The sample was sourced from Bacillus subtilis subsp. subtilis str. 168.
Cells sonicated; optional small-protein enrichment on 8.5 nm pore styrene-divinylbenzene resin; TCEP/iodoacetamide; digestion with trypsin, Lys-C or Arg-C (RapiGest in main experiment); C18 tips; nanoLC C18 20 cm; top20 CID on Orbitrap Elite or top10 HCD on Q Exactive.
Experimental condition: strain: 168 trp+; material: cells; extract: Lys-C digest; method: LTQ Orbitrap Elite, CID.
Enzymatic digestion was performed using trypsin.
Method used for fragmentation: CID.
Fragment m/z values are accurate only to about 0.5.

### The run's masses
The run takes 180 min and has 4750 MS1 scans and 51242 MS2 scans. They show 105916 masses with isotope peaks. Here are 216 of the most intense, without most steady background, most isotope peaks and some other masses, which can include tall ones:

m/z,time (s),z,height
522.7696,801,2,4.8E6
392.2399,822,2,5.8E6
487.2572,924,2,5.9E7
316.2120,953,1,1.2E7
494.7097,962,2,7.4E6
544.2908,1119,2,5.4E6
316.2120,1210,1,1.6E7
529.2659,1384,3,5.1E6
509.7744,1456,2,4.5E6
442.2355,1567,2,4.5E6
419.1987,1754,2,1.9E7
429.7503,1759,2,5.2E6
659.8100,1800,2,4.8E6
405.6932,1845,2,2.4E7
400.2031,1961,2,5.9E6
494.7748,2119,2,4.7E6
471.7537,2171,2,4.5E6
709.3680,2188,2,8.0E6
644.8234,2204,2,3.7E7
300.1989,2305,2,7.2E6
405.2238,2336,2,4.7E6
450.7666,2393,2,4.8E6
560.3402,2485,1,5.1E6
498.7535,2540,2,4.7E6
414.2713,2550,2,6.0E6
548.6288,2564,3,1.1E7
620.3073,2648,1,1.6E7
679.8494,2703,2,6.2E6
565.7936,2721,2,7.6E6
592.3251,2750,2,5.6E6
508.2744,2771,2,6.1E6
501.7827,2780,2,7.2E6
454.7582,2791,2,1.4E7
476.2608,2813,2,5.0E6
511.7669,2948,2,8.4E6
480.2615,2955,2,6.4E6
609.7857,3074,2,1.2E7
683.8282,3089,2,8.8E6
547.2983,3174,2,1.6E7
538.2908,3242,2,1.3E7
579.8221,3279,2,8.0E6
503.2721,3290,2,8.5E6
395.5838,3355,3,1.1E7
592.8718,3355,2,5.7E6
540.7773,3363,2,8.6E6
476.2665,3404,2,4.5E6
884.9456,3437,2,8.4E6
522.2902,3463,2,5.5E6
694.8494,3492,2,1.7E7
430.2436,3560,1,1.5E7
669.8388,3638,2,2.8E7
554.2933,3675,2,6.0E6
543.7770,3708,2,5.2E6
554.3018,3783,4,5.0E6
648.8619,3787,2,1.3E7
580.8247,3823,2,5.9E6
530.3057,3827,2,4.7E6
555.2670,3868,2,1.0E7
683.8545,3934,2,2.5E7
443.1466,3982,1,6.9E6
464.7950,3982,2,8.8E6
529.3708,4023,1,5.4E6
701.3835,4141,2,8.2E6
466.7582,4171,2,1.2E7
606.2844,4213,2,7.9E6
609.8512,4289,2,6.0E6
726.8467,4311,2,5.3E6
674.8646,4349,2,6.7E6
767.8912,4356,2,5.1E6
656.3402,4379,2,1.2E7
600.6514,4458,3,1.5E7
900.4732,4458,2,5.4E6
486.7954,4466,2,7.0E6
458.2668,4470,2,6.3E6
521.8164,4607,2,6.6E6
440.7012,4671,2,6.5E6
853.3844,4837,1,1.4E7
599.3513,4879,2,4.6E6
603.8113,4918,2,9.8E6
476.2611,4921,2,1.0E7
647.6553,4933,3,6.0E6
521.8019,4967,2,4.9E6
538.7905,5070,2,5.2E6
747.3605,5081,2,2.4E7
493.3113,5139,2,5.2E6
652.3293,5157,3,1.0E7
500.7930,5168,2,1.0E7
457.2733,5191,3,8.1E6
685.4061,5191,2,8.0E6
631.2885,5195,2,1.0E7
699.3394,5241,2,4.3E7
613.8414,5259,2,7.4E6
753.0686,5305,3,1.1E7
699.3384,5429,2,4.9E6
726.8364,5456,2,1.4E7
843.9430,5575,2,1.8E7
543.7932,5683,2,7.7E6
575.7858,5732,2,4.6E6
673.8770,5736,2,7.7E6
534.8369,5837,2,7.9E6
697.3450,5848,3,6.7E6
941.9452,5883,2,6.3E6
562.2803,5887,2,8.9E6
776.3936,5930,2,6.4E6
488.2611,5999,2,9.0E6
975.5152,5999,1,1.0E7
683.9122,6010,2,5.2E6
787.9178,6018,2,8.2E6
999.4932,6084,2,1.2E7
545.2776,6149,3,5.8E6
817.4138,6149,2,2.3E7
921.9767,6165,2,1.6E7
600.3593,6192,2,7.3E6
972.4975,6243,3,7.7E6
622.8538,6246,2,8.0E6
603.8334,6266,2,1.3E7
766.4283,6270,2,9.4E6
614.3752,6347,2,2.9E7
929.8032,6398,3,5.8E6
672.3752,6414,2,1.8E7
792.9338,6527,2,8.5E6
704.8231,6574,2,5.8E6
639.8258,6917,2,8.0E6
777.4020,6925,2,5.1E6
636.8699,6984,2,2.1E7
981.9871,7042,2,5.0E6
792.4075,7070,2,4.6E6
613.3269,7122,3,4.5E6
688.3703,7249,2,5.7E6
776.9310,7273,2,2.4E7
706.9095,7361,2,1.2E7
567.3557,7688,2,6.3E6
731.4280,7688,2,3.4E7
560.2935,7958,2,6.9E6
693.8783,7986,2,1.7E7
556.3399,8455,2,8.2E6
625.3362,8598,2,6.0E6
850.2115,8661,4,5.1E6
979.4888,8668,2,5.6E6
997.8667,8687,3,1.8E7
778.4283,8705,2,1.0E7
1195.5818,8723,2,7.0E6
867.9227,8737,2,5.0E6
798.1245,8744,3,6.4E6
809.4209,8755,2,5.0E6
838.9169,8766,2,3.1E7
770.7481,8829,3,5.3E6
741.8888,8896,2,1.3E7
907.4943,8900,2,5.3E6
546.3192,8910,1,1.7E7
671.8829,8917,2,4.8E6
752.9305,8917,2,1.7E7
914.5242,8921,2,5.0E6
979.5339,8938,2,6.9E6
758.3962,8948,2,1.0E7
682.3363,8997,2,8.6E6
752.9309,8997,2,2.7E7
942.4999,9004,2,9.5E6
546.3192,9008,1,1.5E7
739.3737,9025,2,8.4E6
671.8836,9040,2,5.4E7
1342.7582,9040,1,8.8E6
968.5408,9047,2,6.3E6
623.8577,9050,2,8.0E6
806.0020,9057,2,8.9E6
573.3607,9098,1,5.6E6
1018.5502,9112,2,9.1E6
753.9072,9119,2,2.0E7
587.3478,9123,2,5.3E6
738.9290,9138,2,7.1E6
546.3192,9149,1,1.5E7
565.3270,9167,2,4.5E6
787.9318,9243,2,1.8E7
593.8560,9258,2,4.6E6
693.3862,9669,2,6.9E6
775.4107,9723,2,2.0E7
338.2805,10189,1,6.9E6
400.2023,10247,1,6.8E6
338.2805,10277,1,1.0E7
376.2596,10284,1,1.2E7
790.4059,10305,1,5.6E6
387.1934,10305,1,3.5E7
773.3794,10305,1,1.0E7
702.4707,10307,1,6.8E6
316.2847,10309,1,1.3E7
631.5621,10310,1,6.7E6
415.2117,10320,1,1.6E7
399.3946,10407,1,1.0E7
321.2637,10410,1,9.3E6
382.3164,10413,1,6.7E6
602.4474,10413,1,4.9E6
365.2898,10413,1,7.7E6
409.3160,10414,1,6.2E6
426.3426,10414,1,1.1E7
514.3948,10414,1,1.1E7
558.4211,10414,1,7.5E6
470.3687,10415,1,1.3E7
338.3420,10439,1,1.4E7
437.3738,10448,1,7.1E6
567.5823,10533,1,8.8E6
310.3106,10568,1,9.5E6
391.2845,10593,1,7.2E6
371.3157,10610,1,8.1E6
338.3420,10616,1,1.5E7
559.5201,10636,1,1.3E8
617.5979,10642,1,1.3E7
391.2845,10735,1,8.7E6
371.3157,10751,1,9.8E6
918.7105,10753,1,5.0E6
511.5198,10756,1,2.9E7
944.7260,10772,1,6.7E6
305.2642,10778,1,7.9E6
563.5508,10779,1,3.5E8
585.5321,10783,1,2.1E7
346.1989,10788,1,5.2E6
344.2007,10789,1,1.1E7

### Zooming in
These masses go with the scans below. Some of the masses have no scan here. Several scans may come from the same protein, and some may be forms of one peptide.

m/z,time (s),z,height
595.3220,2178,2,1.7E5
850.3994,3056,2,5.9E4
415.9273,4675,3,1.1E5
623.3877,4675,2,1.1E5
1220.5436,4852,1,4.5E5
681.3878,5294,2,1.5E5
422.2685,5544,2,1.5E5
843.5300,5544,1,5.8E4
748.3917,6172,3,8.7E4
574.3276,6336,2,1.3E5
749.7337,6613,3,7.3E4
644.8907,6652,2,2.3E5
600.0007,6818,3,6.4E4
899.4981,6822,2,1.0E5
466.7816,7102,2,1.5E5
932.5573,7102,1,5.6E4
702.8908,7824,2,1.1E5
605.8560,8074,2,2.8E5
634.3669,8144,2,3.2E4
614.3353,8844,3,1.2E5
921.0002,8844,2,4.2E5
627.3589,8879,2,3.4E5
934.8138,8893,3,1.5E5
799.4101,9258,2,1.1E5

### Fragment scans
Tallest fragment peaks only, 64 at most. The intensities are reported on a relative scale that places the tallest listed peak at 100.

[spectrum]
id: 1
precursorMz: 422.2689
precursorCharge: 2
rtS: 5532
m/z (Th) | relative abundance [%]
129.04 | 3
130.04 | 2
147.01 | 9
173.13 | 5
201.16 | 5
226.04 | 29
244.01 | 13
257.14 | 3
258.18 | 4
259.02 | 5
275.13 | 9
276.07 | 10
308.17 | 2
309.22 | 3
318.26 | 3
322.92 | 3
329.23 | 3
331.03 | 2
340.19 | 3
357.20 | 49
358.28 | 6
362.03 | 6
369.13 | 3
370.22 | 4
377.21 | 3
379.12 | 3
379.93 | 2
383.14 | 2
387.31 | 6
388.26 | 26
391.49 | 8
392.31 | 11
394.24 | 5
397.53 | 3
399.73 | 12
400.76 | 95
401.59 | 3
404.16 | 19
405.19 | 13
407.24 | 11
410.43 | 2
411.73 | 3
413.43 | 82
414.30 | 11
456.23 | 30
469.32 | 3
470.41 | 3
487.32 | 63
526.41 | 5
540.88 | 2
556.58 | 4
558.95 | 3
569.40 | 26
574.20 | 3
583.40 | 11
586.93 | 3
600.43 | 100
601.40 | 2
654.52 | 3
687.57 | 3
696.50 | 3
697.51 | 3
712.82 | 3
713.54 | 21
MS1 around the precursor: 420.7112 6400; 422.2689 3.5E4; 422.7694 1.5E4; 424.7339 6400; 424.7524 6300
Annotation: 147.01 (y(1)+); 275.13 (y(2)+); 388.26 (y(3)+); 487.32 (y(4)+); 600.43 (y(5)+); 713.54 (y(6)+); 357.20 (b(3)+); 456.23 (b(4)+); 569.40 (b(5)+); 697.51 (b(6)+); 257.14 (y(2)-H2O+); 258.18 (y(2)-NH3+); 370.22 (y(3)-H2O+); 469.32 (y(4)-H2O+); 583.40 (y(5)-NH3+); 696.50 (y(6)-NH3+); 226.04 (b(2)-H2O+); 329.23 (a(3)+); 244.01 (b(2)+ or y(4)++); 413.43 (prec-H2O++); 358.28 (b(3)+ 13C); 601.40 (y(5)+ 13C)
Hits:
#1 (+43.01)-SILVLQK [probable]

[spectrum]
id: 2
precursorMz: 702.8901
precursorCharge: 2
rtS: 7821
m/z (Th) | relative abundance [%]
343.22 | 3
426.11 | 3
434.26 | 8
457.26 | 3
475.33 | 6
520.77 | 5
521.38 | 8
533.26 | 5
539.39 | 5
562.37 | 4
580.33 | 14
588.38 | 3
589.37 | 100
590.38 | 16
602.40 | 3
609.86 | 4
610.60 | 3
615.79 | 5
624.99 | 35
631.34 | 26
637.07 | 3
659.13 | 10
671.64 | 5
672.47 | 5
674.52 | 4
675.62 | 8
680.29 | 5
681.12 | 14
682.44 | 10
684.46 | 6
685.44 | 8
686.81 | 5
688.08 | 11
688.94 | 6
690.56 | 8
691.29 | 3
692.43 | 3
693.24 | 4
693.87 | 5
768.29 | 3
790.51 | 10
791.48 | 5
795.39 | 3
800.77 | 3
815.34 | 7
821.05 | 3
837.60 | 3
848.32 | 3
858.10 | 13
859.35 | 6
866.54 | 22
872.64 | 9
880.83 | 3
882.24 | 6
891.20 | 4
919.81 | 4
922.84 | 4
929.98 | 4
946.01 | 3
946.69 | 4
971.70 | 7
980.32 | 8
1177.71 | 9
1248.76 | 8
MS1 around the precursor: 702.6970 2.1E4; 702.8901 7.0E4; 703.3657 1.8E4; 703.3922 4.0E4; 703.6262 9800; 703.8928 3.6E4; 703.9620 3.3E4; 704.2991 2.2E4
Annotation: 434.26 (y(4)+); 533.26 (y(5)+); 590.38 (y(6)+); 866.54 (y(8)+); 1177.71 (y(11)+); 589.37 (y(11)++); 1248.76 (y(12)+); 624.99 (y(12)++); 539.39 (b(5)+); 872.64 (b(8)+); 971.70 (b(9)+); 685.44 (y(7)-H2O+); 521.38 (b(5)-H2O+); 684.46 (b(6)-H2O+)
Hits:
#1 (+43.01)-IAPTIYLGVDTAK [probable]

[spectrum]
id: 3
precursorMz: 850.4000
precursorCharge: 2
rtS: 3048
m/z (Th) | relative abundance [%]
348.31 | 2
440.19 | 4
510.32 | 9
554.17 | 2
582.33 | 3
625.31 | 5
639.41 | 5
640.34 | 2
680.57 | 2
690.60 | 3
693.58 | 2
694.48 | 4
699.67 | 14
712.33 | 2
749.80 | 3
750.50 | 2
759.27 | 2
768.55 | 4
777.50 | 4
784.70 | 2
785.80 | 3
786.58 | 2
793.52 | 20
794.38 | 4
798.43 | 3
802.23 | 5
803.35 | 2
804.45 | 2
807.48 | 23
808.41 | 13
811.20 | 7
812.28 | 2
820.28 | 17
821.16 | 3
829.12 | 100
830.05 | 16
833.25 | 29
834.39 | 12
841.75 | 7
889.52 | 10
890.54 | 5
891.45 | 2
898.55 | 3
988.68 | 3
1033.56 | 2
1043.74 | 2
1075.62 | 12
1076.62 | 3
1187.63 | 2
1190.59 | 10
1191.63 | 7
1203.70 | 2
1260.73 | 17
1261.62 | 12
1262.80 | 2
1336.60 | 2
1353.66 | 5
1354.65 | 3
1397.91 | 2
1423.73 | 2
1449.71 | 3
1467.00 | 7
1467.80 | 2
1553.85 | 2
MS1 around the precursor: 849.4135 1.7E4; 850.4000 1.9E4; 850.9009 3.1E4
Annotation: 510.32 (y(4)+); 639.41 (y(5)+); 889.52 (y(7)+); 988.68 (y(8)+); 1075.62 (y(9)+); 1203.70 (y(10)+); 1260.73 (y(11)+); 699.67 (y(12)++); 440.19 (b(4)+); 625.31 (b(6)+); 712.33 (b(7)+); 898.55 (b(9)+); 1190.59 (b(11)+); 1353.66 (b(12)+); 1553.85 (b(14)+); 694.48 (b(7)-H2O+); 1336.60 (b(12)-NH3+); 1449.71 (b(13)-NH3+); 1033.56 (a(10)+); 793.52 (y(14)++ or b(8)-H2O+); 640.34 (y(5)+ 13C); 890.54 (y(7)+ 13C); 1076.62 (y(9)+ 13C); 1191.63 (b(11)+ 13C); 1261.62 (y(11)+ 13C); 1354.65 (b(12)+ 13C)
Hits:
#1 (+43.01)-ASTHGQSVSYEYISK [probable]

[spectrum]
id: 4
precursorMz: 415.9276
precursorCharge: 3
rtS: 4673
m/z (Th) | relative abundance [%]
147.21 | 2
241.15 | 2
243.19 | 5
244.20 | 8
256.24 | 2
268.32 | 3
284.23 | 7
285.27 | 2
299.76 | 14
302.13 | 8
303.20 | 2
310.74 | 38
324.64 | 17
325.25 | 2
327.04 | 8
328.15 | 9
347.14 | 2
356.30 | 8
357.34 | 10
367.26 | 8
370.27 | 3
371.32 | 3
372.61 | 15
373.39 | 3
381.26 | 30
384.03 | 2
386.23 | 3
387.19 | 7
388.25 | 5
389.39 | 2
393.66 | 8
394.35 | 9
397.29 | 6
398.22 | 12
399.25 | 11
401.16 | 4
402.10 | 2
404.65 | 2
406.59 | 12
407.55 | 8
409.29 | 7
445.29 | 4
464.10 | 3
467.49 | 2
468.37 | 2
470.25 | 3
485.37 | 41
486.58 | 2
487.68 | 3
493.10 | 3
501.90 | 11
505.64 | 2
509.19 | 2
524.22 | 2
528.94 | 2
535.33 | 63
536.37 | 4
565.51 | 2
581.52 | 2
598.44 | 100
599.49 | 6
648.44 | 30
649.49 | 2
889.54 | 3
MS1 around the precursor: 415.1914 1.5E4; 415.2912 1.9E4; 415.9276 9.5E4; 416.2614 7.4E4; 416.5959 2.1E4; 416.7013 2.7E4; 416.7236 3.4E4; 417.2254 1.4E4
Annotation: 147.21 (y(1)+); 244.20 (y(2)+); 357.34 (y(3)+); 485.37 (y(4)+); 598.44 (y(5)+); 299.76 (y(5)++); 356.30 (y(6)++); 535.33 (b(5)+); 268.32 (b(5)++); 648.44 (b(6)+); 324.64 (b(6)++); 381.26 (b(7)++); 889.54 (b(8)+); 445.29 (b(8)++); 501.90 (b(9)++); 468.37 (y(4)-NH3+); 372.61 (b(7)-H2O++ or b(7)-NH3++); 536.37 (b(5)+ 13C); 599.49 (y(5)+ 13C); 649.49 (b(6)+ 13C)
Hits:
#1 VHINALLQLPK [confident]

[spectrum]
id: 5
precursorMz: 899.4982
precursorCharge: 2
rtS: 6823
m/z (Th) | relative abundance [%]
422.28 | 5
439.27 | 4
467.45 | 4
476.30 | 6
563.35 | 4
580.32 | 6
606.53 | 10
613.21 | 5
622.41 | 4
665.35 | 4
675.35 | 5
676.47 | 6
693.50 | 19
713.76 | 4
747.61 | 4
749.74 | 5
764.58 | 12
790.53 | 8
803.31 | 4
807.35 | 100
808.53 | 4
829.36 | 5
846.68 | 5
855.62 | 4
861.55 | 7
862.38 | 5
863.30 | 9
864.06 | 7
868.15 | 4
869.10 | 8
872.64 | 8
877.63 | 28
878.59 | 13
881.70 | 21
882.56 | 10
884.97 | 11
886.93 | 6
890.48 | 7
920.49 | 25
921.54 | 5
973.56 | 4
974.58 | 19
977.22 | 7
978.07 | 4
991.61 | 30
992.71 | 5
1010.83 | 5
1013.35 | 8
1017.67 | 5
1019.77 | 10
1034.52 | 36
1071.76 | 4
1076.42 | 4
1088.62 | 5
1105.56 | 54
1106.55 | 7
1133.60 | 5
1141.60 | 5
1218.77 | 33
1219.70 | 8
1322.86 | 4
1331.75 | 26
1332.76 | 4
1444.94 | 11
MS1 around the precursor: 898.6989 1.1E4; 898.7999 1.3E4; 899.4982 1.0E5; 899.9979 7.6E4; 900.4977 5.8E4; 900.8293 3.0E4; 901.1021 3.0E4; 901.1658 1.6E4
Annotation: 476.30 (y(4)+); 807.35 (y(7)+); 920.49 (y(8)+); 1034.52 (y(9)+); 1105.56 (y(10)+); 1218.77 (y(11)+); 1331.75 (y(12)+); 1444.94 (y(13)+); 467.45 (b(5)+); 580.32 (b(6)+); 693.50 (b(7)+); 764.58 (b(8)+); 991.61 (b(10)+); 1322.86 (b(13)+); 790.53 (y(7)-NH3+); 563.35 (b(6)-NH3+); 675.35 (b(7)-H2O+); 676.47 (b(7)-NH3+); 747.61 (b(8)-NH3+); 861.55 (b(9)-NH3+); 973.56 (b(10)-H2O+); 974.58 (b(10)-NH3+); 1071.76 (b(11)-NH3+); 439.27 (a(5)+); 665.35 (a(7)+); 890.48 (prec-H2O++); 808.53 (y(7)+ 13C); 862.38 (b(9)-NH3+ 13C); 921.54 (y(8)+ 13C); 992.71 (b(10)+ 13C); 1106.55 (y(10)+ 13C); 1219.70 (y(11)+ 13C); 1332.76 (y(12)+ 13C)
Hits:
#1 APGQILLANLPSFSNQK [confident]

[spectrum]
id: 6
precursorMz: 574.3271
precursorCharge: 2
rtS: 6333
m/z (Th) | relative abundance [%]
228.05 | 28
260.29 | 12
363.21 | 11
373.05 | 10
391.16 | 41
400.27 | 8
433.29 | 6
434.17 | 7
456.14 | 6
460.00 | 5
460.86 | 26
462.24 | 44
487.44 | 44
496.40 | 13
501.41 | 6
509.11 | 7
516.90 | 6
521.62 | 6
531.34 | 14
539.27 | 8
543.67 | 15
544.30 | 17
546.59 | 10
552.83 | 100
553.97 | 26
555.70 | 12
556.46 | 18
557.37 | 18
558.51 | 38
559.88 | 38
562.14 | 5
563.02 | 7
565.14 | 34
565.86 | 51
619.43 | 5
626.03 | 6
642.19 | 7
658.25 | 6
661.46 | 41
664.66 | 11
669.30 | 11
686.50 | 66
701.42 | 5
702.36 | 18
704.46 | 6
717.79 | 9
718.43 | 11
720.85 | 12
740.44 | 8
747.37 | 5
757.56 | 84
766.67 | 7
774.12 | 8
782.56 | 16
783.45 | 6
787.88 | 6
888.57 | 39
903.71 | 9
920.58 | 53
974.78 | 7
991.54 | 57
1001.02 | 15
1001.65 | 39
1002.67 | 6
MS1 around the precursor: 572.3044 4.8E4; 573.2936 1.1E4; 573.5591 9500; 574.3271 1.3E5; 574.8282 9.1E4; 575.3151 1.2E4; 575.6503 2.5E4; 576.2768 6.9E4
Annotation: 260.29 (y(2)+); 487.44 (y(4)+); 558.51 (y(5)+); 686.50 (y(6)+); 757.56 (y(7)+); 920.58 (y(8)+); 460.86 (y(8)++); 991.54 (y(9)+); 496.40 (y(9)++); 391.16 (b(3)+); 462.24 (b(4)+); 661.46 (b(6)+); 888.57 (b(8)+); 1001.65 (b(9)+); 740.44 (y(7)-NH3+); 363.21 (a(3)+); 565.14 (prec-H2O++); 1002.67 (b(9)+ 13C)
Hits:
#1 (+43.01)-IAYAQANLLK [probable]

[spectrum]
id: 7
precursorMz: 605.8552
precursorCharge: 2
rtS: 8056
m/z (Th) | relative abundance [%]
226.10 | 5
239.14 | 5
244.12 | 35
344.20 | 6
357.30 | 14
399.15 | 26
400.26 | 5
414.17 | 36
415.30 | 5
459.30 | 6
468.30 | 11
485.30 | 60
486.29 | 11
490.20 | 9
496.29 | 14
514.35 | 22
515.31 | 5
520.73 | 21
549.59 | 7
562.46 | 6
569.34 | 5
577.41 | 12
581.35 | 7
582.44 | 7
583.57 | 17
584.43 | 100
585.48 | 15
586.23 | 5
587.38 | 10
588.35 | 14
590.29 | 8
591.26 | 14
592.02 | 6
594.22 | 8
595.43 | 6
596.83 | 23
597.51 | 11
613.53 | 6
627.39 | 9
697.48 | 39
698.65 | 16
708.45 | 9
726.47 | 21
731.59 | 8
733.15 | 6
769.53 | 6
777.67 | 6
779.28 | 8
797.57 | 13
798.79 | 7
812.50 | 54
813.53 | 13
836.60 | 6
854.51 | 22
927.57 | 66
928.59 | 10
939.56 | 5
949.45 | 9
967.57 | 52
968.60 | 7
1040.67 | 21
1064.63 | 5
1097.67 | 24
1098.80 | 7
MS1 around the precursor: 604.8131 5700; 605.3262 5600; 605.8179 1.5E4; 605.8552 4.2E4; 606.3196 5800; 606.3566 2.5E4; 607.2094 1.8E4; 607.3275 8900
Annotation: 244.12 (y(2)+); 357.30 (y(3)+); 414.17 (y(4)+); 485.30 (y(5)+); 584.43 (y(6)+); 697.48 (y(7)+); 812.50 (y(8)+); 927.57 (y(9)+); 1040.67 (y(10)+); 1097.67 (y(11)+); 549.59 (y(11)++); 399.15 (b(4)+); 514.35 (b(5)+); 627.39 (b(6)+); 726.47 (b(7)+); 797.57 (b(8)+); 854.51 (b(9)+); 967.57 (b(10)+); 1064.63 (b(11)+); 226.10 (y(2)-H2O+); 468.30 (y(5)-NH3+); 496.29 (b(5)-H2O+); 708.45 (b(7)-H2O+); 836.60 (b(9)-H2O+); 769.53 (a(8)+); 939.56 (a(10)+); 596.83 (prec-H2O++); 400.26 (b(4)+ 13C); 415.30 (y(4)+ 13C); 515.31 (b(5)+ 13C); 585.48 (y(6)+ 13C); 698.65 (y(7)+ 13C); 813.53 (y(8)+ 13C); 928.59 (y(9)+ 13C); 968.60 (b(10)+ 13C); 1098.80 (y(11)+ 13C)
Hits:
#1 LGLDDIVAGLPK [confident]

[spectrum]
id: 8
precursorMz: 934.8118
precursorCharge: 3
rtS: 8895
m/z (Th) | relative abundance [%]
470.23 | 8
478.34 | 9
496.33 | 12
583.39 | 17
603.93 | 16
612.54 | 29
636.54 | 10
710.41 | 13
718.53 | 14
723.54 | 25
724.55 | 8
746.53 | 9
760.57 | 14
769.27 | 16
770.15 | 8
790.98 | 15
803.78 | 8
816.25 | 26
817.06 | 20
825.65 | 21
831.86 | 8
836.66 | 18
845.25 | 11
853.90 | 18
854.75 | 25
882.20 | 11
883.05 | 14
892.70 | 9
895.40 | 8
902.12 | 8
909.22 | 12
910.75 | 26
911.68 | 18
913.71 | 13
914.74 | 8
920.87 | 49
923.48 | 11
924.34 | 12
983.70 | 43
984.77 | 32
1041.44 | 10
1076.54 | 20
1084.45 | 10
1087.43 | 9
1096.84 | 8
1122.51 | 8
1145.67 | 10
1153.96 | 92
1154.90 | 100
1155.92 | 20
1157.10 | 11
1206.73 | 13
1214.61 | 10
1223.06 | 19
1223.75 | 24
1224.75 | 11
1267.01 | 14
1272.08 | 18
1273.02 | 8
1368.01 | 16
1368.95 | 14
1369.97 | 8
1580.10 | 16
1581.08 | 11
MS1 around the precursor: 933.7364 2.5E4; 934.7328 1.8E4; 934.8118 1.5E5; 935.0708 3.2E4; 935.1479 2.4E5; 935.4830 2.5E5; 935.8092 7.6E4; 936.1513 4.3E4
Annotation: 636.54 (y(5)+); 723.54 (y(6)+); 836.66 (y(7)+); 983.70 (y(8)+); 1096.84 (y(9)+); 1153.96 (y(10)+); 1368.01 (y(12)+); 1580.10 (y(14)+); 1223.06 (y(21)++); 1122.51 (b(9)+); 1223.75 (b(10)+); 612.54 (b(10)++); 718.53 (b(12)++); 769.27 (b(13)++); 825.65 (b(14)++); 910.75 (b(16)++); 1084.45 (b(19)++); 1272.08 (b(22)++); 478.34 (b(4)-H2O+); 1206.73 (b(10)-NH3+); 496.33 (b(4)+ or b(8)++); 724.55 (y(6)+ 13C); 984.77 (y(8)+ 13C); 1224.75 (b(10)+ 13C); 1368.95 (y(12)+ 13C); 1581.08 (y(14)+ 13C)
Hits:
#1 (+43.01)-DISHPNRQMTPDTIGLFISYLVNK [likely]

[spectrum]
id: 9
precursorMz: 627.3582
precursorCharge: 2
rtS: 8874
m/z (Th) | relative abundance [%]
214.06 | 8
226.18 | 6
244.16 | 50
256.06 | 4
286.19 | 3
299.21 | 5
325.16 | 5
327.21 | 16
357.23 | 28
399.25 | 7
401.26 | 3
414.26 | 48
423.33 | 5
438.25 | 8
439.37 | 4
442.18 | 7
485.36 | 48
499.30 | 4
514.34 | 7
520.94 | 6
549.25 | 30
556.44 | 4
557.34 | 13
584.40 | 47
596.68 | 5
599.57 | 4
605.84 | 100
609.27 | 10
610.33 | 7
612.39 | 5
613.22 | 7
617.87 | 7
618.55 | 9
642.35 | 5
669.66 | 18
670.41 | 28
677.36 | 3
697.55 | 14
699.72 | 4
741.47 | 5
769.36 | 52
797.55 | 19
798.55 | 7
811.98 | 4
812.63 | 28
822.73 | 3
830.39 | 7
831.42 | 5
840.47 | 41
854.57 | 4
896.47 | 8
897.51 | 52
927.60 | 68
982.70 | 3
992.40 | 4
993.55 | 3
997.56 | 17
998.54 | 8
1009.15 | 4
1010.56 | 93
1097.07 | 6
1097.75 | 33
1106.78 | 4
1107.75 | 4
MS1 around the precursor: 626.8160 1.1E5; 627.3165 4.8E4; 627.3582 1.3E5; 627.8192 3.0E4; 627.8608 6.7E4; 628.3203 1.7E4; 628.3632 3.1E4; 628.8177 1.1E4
Compared with scan 7, this peptide measures about 43.01 Da heavier. Recurring here: that scan's y(4)+, y(5)+, y(6)+, y(7)+, y(8)+, y(9)+, y(11)+ and y(11)++. Moved by the same mass: that scan's b(4)+ to 442.18, b(5)+ to 557.34, b(6)+ to 670.41, b(7)+ to 769.36, b(8)+ to 840.47.
Annotation: 244.16 (y(2)+); 357.23 (y(3)+); 414.26 (y(4)+); 485.36 (y(5)+); 584.40 (y(6)+); 697.55 (y(7)+); 812.63 (y(8)+); 927.60 (y(9)+); 520.94 (y(10)++); 1097.75 (y(11)+); 549.25 (y(11)++); 214.06 (b(2)+); 327.21 (b(3)+); 442.18 (b(4)+); 557.34 (b(5)+); 670.41 (b(6)+); 769.36 (b(7)+); 840.47 (b(8)+); 897.51 (b(9)+); 1010.56 (b(10)+); 1107.75 (b(11)+); 226.18 (y(2)-H2O+); 299.21 (a(3)+); 642.35 (a(6)+); 741.47 (a(7)+); 618.55 (prec-H2O++)
Hits:
#1 (+43.01)-LGLDDIVAGLPK [probable]

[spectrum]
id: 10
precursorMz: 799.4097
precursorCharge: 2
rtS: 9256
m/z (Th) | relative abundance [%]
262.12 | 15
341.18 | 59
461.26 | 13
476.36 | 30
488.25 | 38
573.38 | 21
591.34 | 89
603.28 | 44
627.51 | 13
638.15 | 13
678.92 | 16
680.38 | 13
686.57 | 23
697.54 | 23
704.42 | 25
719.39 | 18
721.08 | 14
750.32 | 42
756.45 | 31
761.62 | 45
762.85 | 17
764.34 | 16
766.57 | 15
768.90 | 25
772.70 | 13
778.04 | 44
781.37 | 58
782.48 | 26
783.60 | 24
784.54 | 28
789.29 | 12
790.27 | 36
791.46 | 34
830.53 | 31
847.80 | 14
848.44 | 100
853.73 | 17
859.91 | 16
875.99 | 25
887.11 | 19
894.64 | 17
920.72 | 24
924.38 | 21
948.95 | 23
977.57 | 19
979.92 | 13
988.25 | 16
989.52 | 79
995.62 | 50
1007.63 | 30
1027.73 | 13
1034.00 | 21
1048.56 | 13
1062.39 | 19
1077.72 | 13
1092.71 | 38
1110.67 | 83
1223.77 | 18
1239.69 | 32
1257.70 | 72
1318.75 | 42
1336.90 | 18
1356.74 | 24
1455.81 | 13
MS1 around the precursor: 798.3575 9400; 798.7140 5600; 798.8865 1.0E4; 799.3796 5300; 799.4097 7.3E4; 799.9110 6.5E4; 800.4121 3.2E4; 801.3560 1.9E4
Annotation: 262.12 (y(2)+); 476.36 (y(4)+); 591.34 (y(5)+); 704.42 (y(6)+); 791.46 (y(7)+); 848.44 (y(8)+); 995.62 (y(9)+); 1110.67 (y(10)+); 1257.70 (y(11)+); 1356.74 (y(12)+); 678.92 (y(12)++); 1455.81 (y(13)+); 341.18 (b(3)+); 488.25 (b(4)+); 603.28 (b(5)+); 750.32 (b(6)+); 894.64 (b(8)+); 1007.63 (b(9)+); 1223.77 (b(11)+); 1336.90 (b(12)+); 573.38 (y(5)-H2O+); 977.57 (y(9)-H2O+); 789.29 (b(7)-H2O+); 989.52 (b(9)-H2O+); 1318.75 (b(12)-H2O+); 790.27 (prec-H2O++)
Hits:
#1 (+43.01)-VVVFDFGSLDTLDK [probable]

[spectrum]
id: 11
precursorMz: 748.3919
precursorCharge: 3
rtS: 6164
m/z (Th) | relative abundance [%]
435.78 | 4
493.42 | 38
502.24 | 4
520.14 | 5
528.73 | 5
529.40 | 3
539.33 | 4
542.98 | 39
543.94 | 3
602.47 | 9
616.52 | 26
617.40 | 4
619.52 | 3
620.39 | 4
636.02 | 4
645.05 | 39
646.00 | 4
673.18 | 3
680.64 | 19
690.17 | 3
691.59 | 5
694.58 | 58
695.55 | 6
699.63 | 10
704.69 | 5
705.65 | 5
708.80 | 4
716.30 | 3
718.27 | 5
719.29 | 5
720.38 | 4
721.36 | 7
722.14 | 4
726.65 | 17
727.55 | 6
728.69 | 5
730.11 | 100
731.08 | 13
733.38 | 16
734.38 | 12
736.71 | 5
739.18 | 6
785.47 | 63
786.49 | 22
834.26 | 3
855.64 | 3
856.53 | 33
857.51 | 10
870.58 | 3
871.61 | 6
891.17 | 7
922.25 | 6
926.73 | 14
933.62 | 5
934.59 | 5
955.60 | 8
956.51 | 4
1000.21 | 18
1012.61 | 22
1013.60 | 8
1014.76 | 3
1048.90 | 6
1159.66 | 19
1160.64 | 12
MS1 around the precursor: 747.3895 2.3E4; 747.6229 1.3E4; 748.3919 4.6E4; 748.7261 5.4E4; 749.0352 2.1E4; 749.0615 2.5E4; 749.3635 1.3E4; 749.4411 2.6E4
Annotation: no assignments
Hits: unidentified

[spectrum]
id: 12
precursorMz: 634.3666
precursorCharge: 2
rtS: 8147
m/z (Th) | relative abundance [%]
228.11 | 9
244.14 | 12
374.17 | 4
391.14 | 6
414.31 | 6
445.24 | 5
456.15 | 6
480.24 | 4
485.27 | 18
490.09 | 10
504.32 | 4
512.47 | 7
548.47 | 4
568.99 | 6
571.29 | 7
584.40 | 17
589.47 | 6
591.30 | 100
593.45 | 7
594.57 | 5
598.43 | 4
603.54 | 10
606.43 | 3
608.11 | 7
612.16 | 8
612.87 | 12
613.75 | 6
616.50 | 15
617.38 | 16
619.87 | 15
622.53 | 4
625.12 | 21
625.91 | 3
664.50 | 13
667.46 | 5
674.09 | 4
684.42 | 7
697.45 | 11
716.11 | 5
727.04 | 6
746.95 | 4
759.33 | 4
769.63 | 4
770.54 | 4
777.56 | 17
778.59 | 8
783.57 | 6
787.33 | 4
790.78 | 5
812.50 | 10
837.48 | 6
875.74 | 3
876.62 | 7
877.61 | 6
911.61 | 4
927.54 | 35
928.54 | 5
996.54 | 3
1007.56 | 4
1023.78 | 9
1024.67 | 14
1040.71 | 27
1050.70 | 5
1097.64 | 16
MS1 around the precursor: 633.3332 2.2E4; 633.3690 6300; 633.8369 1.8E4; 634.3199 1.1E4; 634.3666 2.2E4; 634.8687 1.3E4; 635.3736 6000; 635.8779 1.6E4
Compared with scan 7, this peptide measures about 57.02 Da heavier. Recurring here: that scan's y(4)+, y(5)+, y(6)+, y(7)+, y(8)+, y(9)+, y(10)+ and y(11)+. Shifted by that mass: scan 7's b(5)+ to 571.29, b(6)+ to 684.42, b(7)+ to 783.57, b(9)+ to 911.61, b(10)+ to 1024.67.
Annotation: 244.14 (y(2)+); 414.31 (y(4)+); 485.27 (y(5)+); 584.40 (y(6)+); 697.45 (y(7)+); 812.50 (y(8)+); 927.54 (y(9)+); 1040.71 (y(10)+); 1097.64 (y(11)+); 228.11 (b(2)+); 571.29 (b(5)+); 684.42 (b(6)+); 783.57 (b(7)+); 911.61 (b(9)+); 1024.67 (b(10)+); 996.54 (a(10)+); 928.54 (y(9)+ 13C)
Hits:
#1 (+57.02)-LGLDDIVAGLPK [likely]

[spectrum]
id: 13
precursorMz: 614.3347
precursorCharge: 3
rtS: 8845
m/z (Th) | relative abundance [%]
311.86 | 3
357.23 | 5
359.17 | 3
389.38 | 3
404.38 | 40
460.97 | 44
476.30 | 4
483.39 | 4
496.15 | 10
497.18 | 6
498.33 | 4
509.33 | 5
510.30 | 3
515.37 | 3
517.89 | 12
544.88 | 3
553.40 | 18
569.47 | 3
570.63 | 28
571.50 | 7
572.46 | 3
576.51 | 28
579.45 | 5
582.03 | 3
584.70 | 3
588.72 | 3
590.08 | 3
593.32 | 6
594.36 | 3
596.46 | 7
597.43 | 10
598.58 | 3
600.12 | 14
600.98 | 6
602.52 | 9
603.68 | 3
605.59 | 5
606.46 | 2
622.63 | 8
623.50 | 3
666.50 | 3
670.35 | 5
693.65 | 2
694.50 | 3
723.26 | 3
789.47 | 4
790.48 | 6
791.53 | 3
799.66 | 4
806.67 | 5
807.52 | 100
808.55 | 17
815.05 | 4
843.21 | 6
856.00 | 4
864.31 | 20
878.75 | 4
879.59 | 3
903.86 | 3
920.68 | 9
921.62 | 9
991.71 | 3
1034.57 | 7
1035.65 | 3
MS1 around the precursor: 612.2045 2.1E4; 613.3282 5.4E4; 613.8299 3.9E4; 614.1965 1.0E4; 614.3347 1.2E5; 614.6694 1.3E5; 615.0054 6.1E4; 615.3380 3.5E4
Annotation: 476.30 (y(4)+); 920.68 (y(8)+); 460.97 (y(8)++); 553.40 (y(10)++); 666.50 (y(12)++); 864.31 (y(16)++); 404.38 (b(8)++); 921.62 (b(9)+); 517.89 (y(9)++ or b(10)++); 807.52 (y(7)+ or b(8)+)
Hits:
#1 (+43.01)-APGQILLANLPSFSNQK [probable]

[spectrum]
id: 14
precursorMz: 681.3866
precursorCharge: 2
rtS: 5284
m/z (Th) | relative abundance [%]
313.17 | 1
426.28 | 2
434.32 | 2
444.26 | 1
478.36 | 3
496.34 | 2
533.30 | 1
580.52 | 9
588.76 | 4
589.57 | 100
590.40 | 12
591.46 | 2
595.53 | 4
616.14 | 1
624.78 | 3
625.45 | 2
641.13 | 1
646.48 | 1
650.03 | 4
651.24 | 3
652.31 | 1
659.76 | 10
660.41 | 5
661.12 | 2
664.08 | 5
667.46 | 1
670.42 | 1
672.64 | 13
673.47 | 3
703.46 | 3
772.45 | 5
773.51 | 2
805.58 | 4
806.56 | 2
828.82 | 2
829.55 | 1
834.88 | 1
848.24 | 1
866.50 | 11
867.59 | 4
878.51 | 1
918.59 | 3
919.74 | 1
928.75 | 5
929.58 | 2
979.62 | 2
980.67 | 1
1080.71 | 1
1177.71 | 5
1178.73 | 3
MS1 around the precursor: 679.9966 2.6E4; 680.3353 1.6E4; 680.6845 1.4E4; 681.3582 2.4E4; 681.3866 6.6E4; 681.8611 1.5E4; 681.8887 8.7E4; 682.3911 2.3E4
Compared with scan 2, the neutral mass is about 43.01 Da lighter. Shared peaks include scan 2's y(4)+, y(6)+, y(8)+, y(11)+ and y(11)++. Shifted by that mass: that scan's b(5)+ to 496.34, b(8)+ to 829.55, b(9)+ to 928.75.
Annotation: 434.32 (y(4)+); 590.40 (y(6)+); 703.46 (y(7)+); 866.50 (y(8)+); 1177.71 (y(11)+); 589.57 (y(11)++); 496.34 (b(5)+); 772.45 (b(7)+); 829.55 (b(8)+); 928.75 (b(9)+); 580.52 (y(11)-H2O++); 478.36 (b(5)-H2O+); 672.64 (prec-H2O++); 591.46 (y(6)+ 13C); 773.51 (b(7)+ 13C); 867.59 (y(8)+ 13C); 929.58 (b(9)+ 13C); 1178.73 (y(11)+ 13C)
Hits:
#1 IAPTIYLGVDTAK [confident]

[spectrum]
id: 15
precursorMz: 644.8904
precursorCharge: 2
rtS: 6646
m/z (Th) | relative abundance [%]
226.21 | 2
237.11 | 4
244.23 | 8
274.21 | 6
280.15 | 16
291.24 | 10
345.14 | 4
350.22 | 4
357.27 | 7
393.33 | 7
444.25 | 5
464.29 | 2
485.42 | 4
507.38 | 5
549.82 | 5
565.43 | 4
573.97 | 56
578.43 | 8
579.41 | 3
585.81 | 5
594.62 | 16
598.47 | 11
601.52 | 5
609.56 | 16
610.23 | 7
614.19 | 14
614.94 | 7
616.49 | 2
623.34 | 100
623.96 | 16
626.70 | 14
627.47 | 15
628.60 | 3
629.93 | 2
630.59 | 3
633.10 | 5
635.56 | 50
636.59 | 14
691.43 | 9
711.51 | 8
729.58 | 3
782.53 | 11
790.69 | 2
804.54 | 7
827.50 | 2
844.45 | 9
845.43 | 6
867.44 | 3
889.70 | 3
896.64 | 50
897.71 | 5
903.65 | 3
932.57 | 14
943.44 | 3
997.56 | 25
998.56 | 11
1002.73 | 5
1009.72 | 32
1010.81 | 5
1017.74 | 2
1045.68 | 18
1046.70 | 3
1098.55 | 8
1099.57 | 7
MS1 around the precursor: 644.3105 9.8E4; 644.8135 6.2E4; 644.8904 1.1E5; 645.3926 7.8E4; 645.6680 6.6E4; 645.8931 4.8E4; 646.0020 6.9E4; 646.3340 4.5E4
Against scan 4, this peptide measures about 43.01 Da heavier. Shared peaks include that scan's y(2)+, y(3)+, y(4)+ and y(5)+. Shifted by that mass: that scan's b(5)+ to 578.43, b(6)+ to 691.43, b(8)+ to 932.57.
Annotation: 244.23 (y(2)+); 357.27 (y(3)+); 485.42 (y(4)+); 598.47 (y(5)+); 711.51 (y(6)+); 782.53 (y(7)+); 896.64 (y(8)+); 1009.72 (y(9)+); 573.97 (y(10)++); 280.15 (b(2)+); 393.33 (b(3)+); 507.38 (b(4)+); 578.43 (b(5)+); 691.43 (b(6)+); 804.54 (b(7)+); 932.57 (b(8)+); 1045.68 (b(9)+); 226.21 (y(2)-H2O+); 635.56 (prec-H2O++); 579.41 (b(5)+ 13C); 897.71 (y(8)+ 13C); 1010.81 (y(9)+ 13C); 1046.70 (b(9)+ 13C)
Hits:
#1 (+43.01)-VHINALLQLPK [probable]

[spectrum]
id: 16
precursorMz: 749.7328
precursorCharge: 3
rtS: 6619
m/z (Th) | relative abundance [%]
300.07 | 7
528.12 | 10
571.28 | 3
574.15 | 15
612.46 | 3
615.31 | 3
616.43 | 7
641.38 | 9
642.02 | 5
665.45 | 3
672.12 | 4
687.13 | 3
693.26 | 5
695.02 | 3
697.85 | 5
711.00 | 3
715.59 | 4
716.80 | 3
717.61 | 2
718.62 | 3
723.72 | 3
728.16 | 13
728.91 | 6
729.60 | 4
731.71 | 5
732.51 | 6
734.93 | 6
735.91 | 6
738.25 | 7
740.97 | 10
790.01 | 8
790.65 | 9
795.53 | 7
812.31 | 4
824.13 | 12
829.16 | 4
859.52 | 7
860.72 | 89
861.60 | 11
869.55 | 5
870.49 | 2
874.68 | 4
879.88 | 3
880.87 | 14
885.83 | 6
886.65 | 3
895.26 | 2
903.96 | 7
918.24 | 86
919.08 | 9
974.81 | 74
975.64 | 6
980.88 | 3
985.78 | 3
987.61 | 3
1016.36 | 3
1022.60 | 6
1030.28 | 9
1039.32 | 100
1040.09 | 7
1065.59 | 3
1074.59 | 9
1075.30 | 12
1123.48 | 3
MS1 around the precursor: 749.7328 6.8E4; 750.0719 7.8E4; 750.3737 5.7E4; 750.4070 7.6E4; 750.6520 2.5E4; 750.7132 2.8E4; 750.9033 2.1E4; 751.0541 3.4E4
Annotation: 740.97 (y(6)+); 641.38 (y(11)++); 697.85 (y(12)++); 860.72 (y(15)++); 574.15 (y(15)+++); 918.24 (y(16)++); 974.81 (y(17)++); 1039.32 (y(18)++); 1074.59 (y(19)++); 300.07 (b(3)+); 528.12 (b(5)+); 1030.28 (y(18)-H2O++ or y(18)-NH3++)
Hits:
#1 VAELDPDLIIISARQSESYK [confident]

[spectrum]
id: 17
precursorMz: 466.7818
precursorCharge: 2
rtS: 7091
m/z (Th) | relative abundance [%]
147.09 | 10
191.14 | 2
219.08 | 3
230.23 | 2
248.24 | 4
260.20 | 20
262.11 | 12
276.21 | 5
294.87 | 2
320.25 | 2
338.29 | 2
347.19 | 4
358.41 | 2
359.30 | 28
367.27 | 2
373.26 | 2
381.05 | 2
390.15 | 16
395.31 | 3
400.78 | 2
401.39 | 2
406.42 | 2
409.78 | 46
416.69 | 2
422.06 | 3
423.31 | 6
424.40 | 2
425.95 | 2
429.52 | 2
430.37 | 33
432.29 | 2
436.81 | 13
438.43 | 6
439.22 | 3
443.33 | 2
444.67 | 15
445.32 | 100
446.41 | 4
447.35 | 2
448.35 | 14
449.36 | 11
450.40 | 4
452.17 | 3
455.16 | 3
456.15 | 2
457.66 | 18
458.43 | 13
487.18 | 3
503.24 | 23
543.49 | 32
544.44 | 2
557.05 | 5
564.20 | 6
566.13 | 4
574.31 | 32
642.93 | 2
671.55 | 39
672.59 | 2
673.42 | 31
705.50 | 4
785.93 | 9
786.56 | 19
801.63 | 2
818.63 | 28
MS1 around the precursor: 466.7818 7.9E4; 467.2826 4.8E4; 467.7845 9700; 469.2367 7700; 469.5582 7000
Annotation: 147.09 (y(1)+); 260.20 (y(2)+); 359.30 (y(3)+); 430.37 (y(4)+); 543.49 (y(5)+); 671.55 (y(6)+); 818.63 (y(7)+); 409.78 (y(7)++); 262.11 (b(2)+); 390.15 (b(3)+); 503.24 (b(4)+); 574.31 (b(5)+); 673.42 (b(6)+); 786.56 (b(7)+); 457.66 (prec-H2O++); 544.44 (y(5)+ 13C); 672.59 (y(6)+ 13C)
Hits:
#1 (+43.01)-AFQLAVLK [probable]

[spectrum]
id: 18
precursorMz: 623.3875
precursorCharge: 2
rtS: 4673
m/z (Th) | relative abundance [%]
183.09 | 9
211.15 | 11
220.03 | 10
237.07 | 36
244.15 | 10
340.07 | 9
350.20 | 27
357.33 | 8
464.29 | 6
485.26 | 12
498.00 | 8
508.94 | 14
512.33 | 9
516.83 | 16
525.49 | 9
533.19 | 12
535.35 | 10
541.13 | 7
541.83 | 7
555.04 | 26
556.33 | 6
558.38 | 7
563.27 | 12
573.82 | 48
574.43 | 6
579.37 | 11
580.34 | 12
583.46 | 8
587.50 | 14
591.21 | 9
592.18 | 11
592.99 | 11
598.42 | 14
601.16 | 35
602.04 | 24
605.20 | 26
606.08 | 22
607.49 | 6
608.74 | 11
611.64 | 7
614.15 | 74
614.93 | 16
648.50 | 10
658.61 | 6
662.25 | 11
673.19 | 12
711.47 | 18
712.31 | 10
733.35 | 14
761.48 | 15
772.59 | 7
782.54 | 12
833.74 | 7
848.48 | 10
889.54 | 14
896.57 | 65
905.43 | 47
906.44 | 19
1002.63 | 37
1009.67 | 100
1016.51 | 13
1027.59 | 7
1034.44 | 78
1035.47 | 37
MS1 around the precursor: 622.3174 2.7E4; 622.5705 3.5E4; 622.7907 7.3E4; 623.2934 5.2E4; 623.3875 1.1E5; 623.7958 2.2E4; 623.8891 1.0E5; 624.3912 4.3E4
The same neutral mass as scan 4, at another charge and at about the same time. Shared peaks include scan 4's b(5)+, b(6)+, b(8)+, y(2)+, y(3)+, y(4)+ and y(5)+.
Annotation: 244.15 (y(2)+); 357.33 (y(3)+); 485.26 (y(4)+); 598.42 (y(5)+); 711.47 (y(6)+); 782.54 (y(7)+); 896.57 (y(8)+); 1009.67 (y(9)+); 573.82 (y(10)++); 237.07 (b(2)+); 350.20 (b(3)+); 464.29 (b(4)+); 535.35 (b(5)+); 648.50 (b(6)+); 761.48 (b(7)+); 889.54 (b(8)+); 1002.63 (b(9)+); 614.15 (prec-H2O++); 712.31 (y(6)+ 13C)
Hits:
#1 VHINALLQLPK [confident]

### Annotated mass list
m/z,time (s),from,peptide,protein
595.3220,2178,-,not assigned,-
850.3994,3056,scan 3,(+43.01)-ASTHGQSVSYEYISK,yclQ
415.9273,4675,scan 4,VHINALLQLPK,ytxK
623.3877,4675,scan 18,VHINALLQLPK,ytxK
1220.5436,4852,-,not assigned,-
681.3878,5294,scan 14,IAPTIYLGVDTAK,yclQ
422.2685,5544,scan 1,(+43.01)-SILVLQK,ytxK
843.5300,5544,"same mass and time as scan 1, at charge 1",(+43.01)-SILVLQK,ytxK
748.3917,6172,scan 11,not assigned,-
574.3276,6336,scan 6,(+43.01)-IAYAQANLLK,ytxK
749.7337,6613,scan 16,VAELDPDLIIISARQSESYK,yclQ
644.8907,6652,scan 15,(+43.01)-VHINALLQLPK,ytxK
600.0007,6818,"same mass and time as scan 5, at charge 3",APGQILLANLPSFSNQK,ytxK
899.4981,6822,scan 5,APGQILLANLPSFSNQK,ytxK
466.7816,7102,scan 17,(+43.01)-AFQLAVLK,ytxK
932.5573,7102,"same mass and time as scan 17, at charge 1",(+43.01)-AFQLAVLK,ytxK
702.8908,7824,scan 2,(+43.01)-IAPTIYLGVDTAK,yclQ
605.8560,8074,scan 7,LGLDDIVAGLPK,yclQ
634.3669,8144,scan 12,(+57.02)-LGLDDIVAGLPK (uncertain),"yclQ, if the peptide is right"
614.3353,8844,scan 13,(+43.01)-APGQILLANLPSFSNQK,ytxK
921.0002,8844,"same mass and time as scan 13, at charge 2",(+43.01)-APGQILLANLPSFSNQK,ytxK
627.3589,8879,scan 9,(+43.01)-LGLDDIVAGLPK,yclQ
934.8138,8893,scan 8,(+43.01)-DISHPNRQMTPDTIGLFISYLVNK (uncertain),"ytxK, if the peptide is right"
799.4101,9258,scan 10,(+43.01)-VVVFDFGSLDTLDK,yclQ

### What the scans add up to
- Scans 1, 4, 5, 6, 13, 15, 17 and 18: 5 peptides of Uncharacterized protein YtxK (ytxK, P37876). These scans cover residues 78-85, 159-168, 262-272, 283-289 and 296-312 of its 329 residues. Scan 8 may belong here too.
- Scans 2, 3, 7, 9, 10, 14 and 16: 5 peptides of Petrobactin-binding protein YclQ (yclQ, P94421). These scans cover residues 57-82, 111-130, 135-147 and 231-245 of its 317 residues. Scan 12 may belong here too.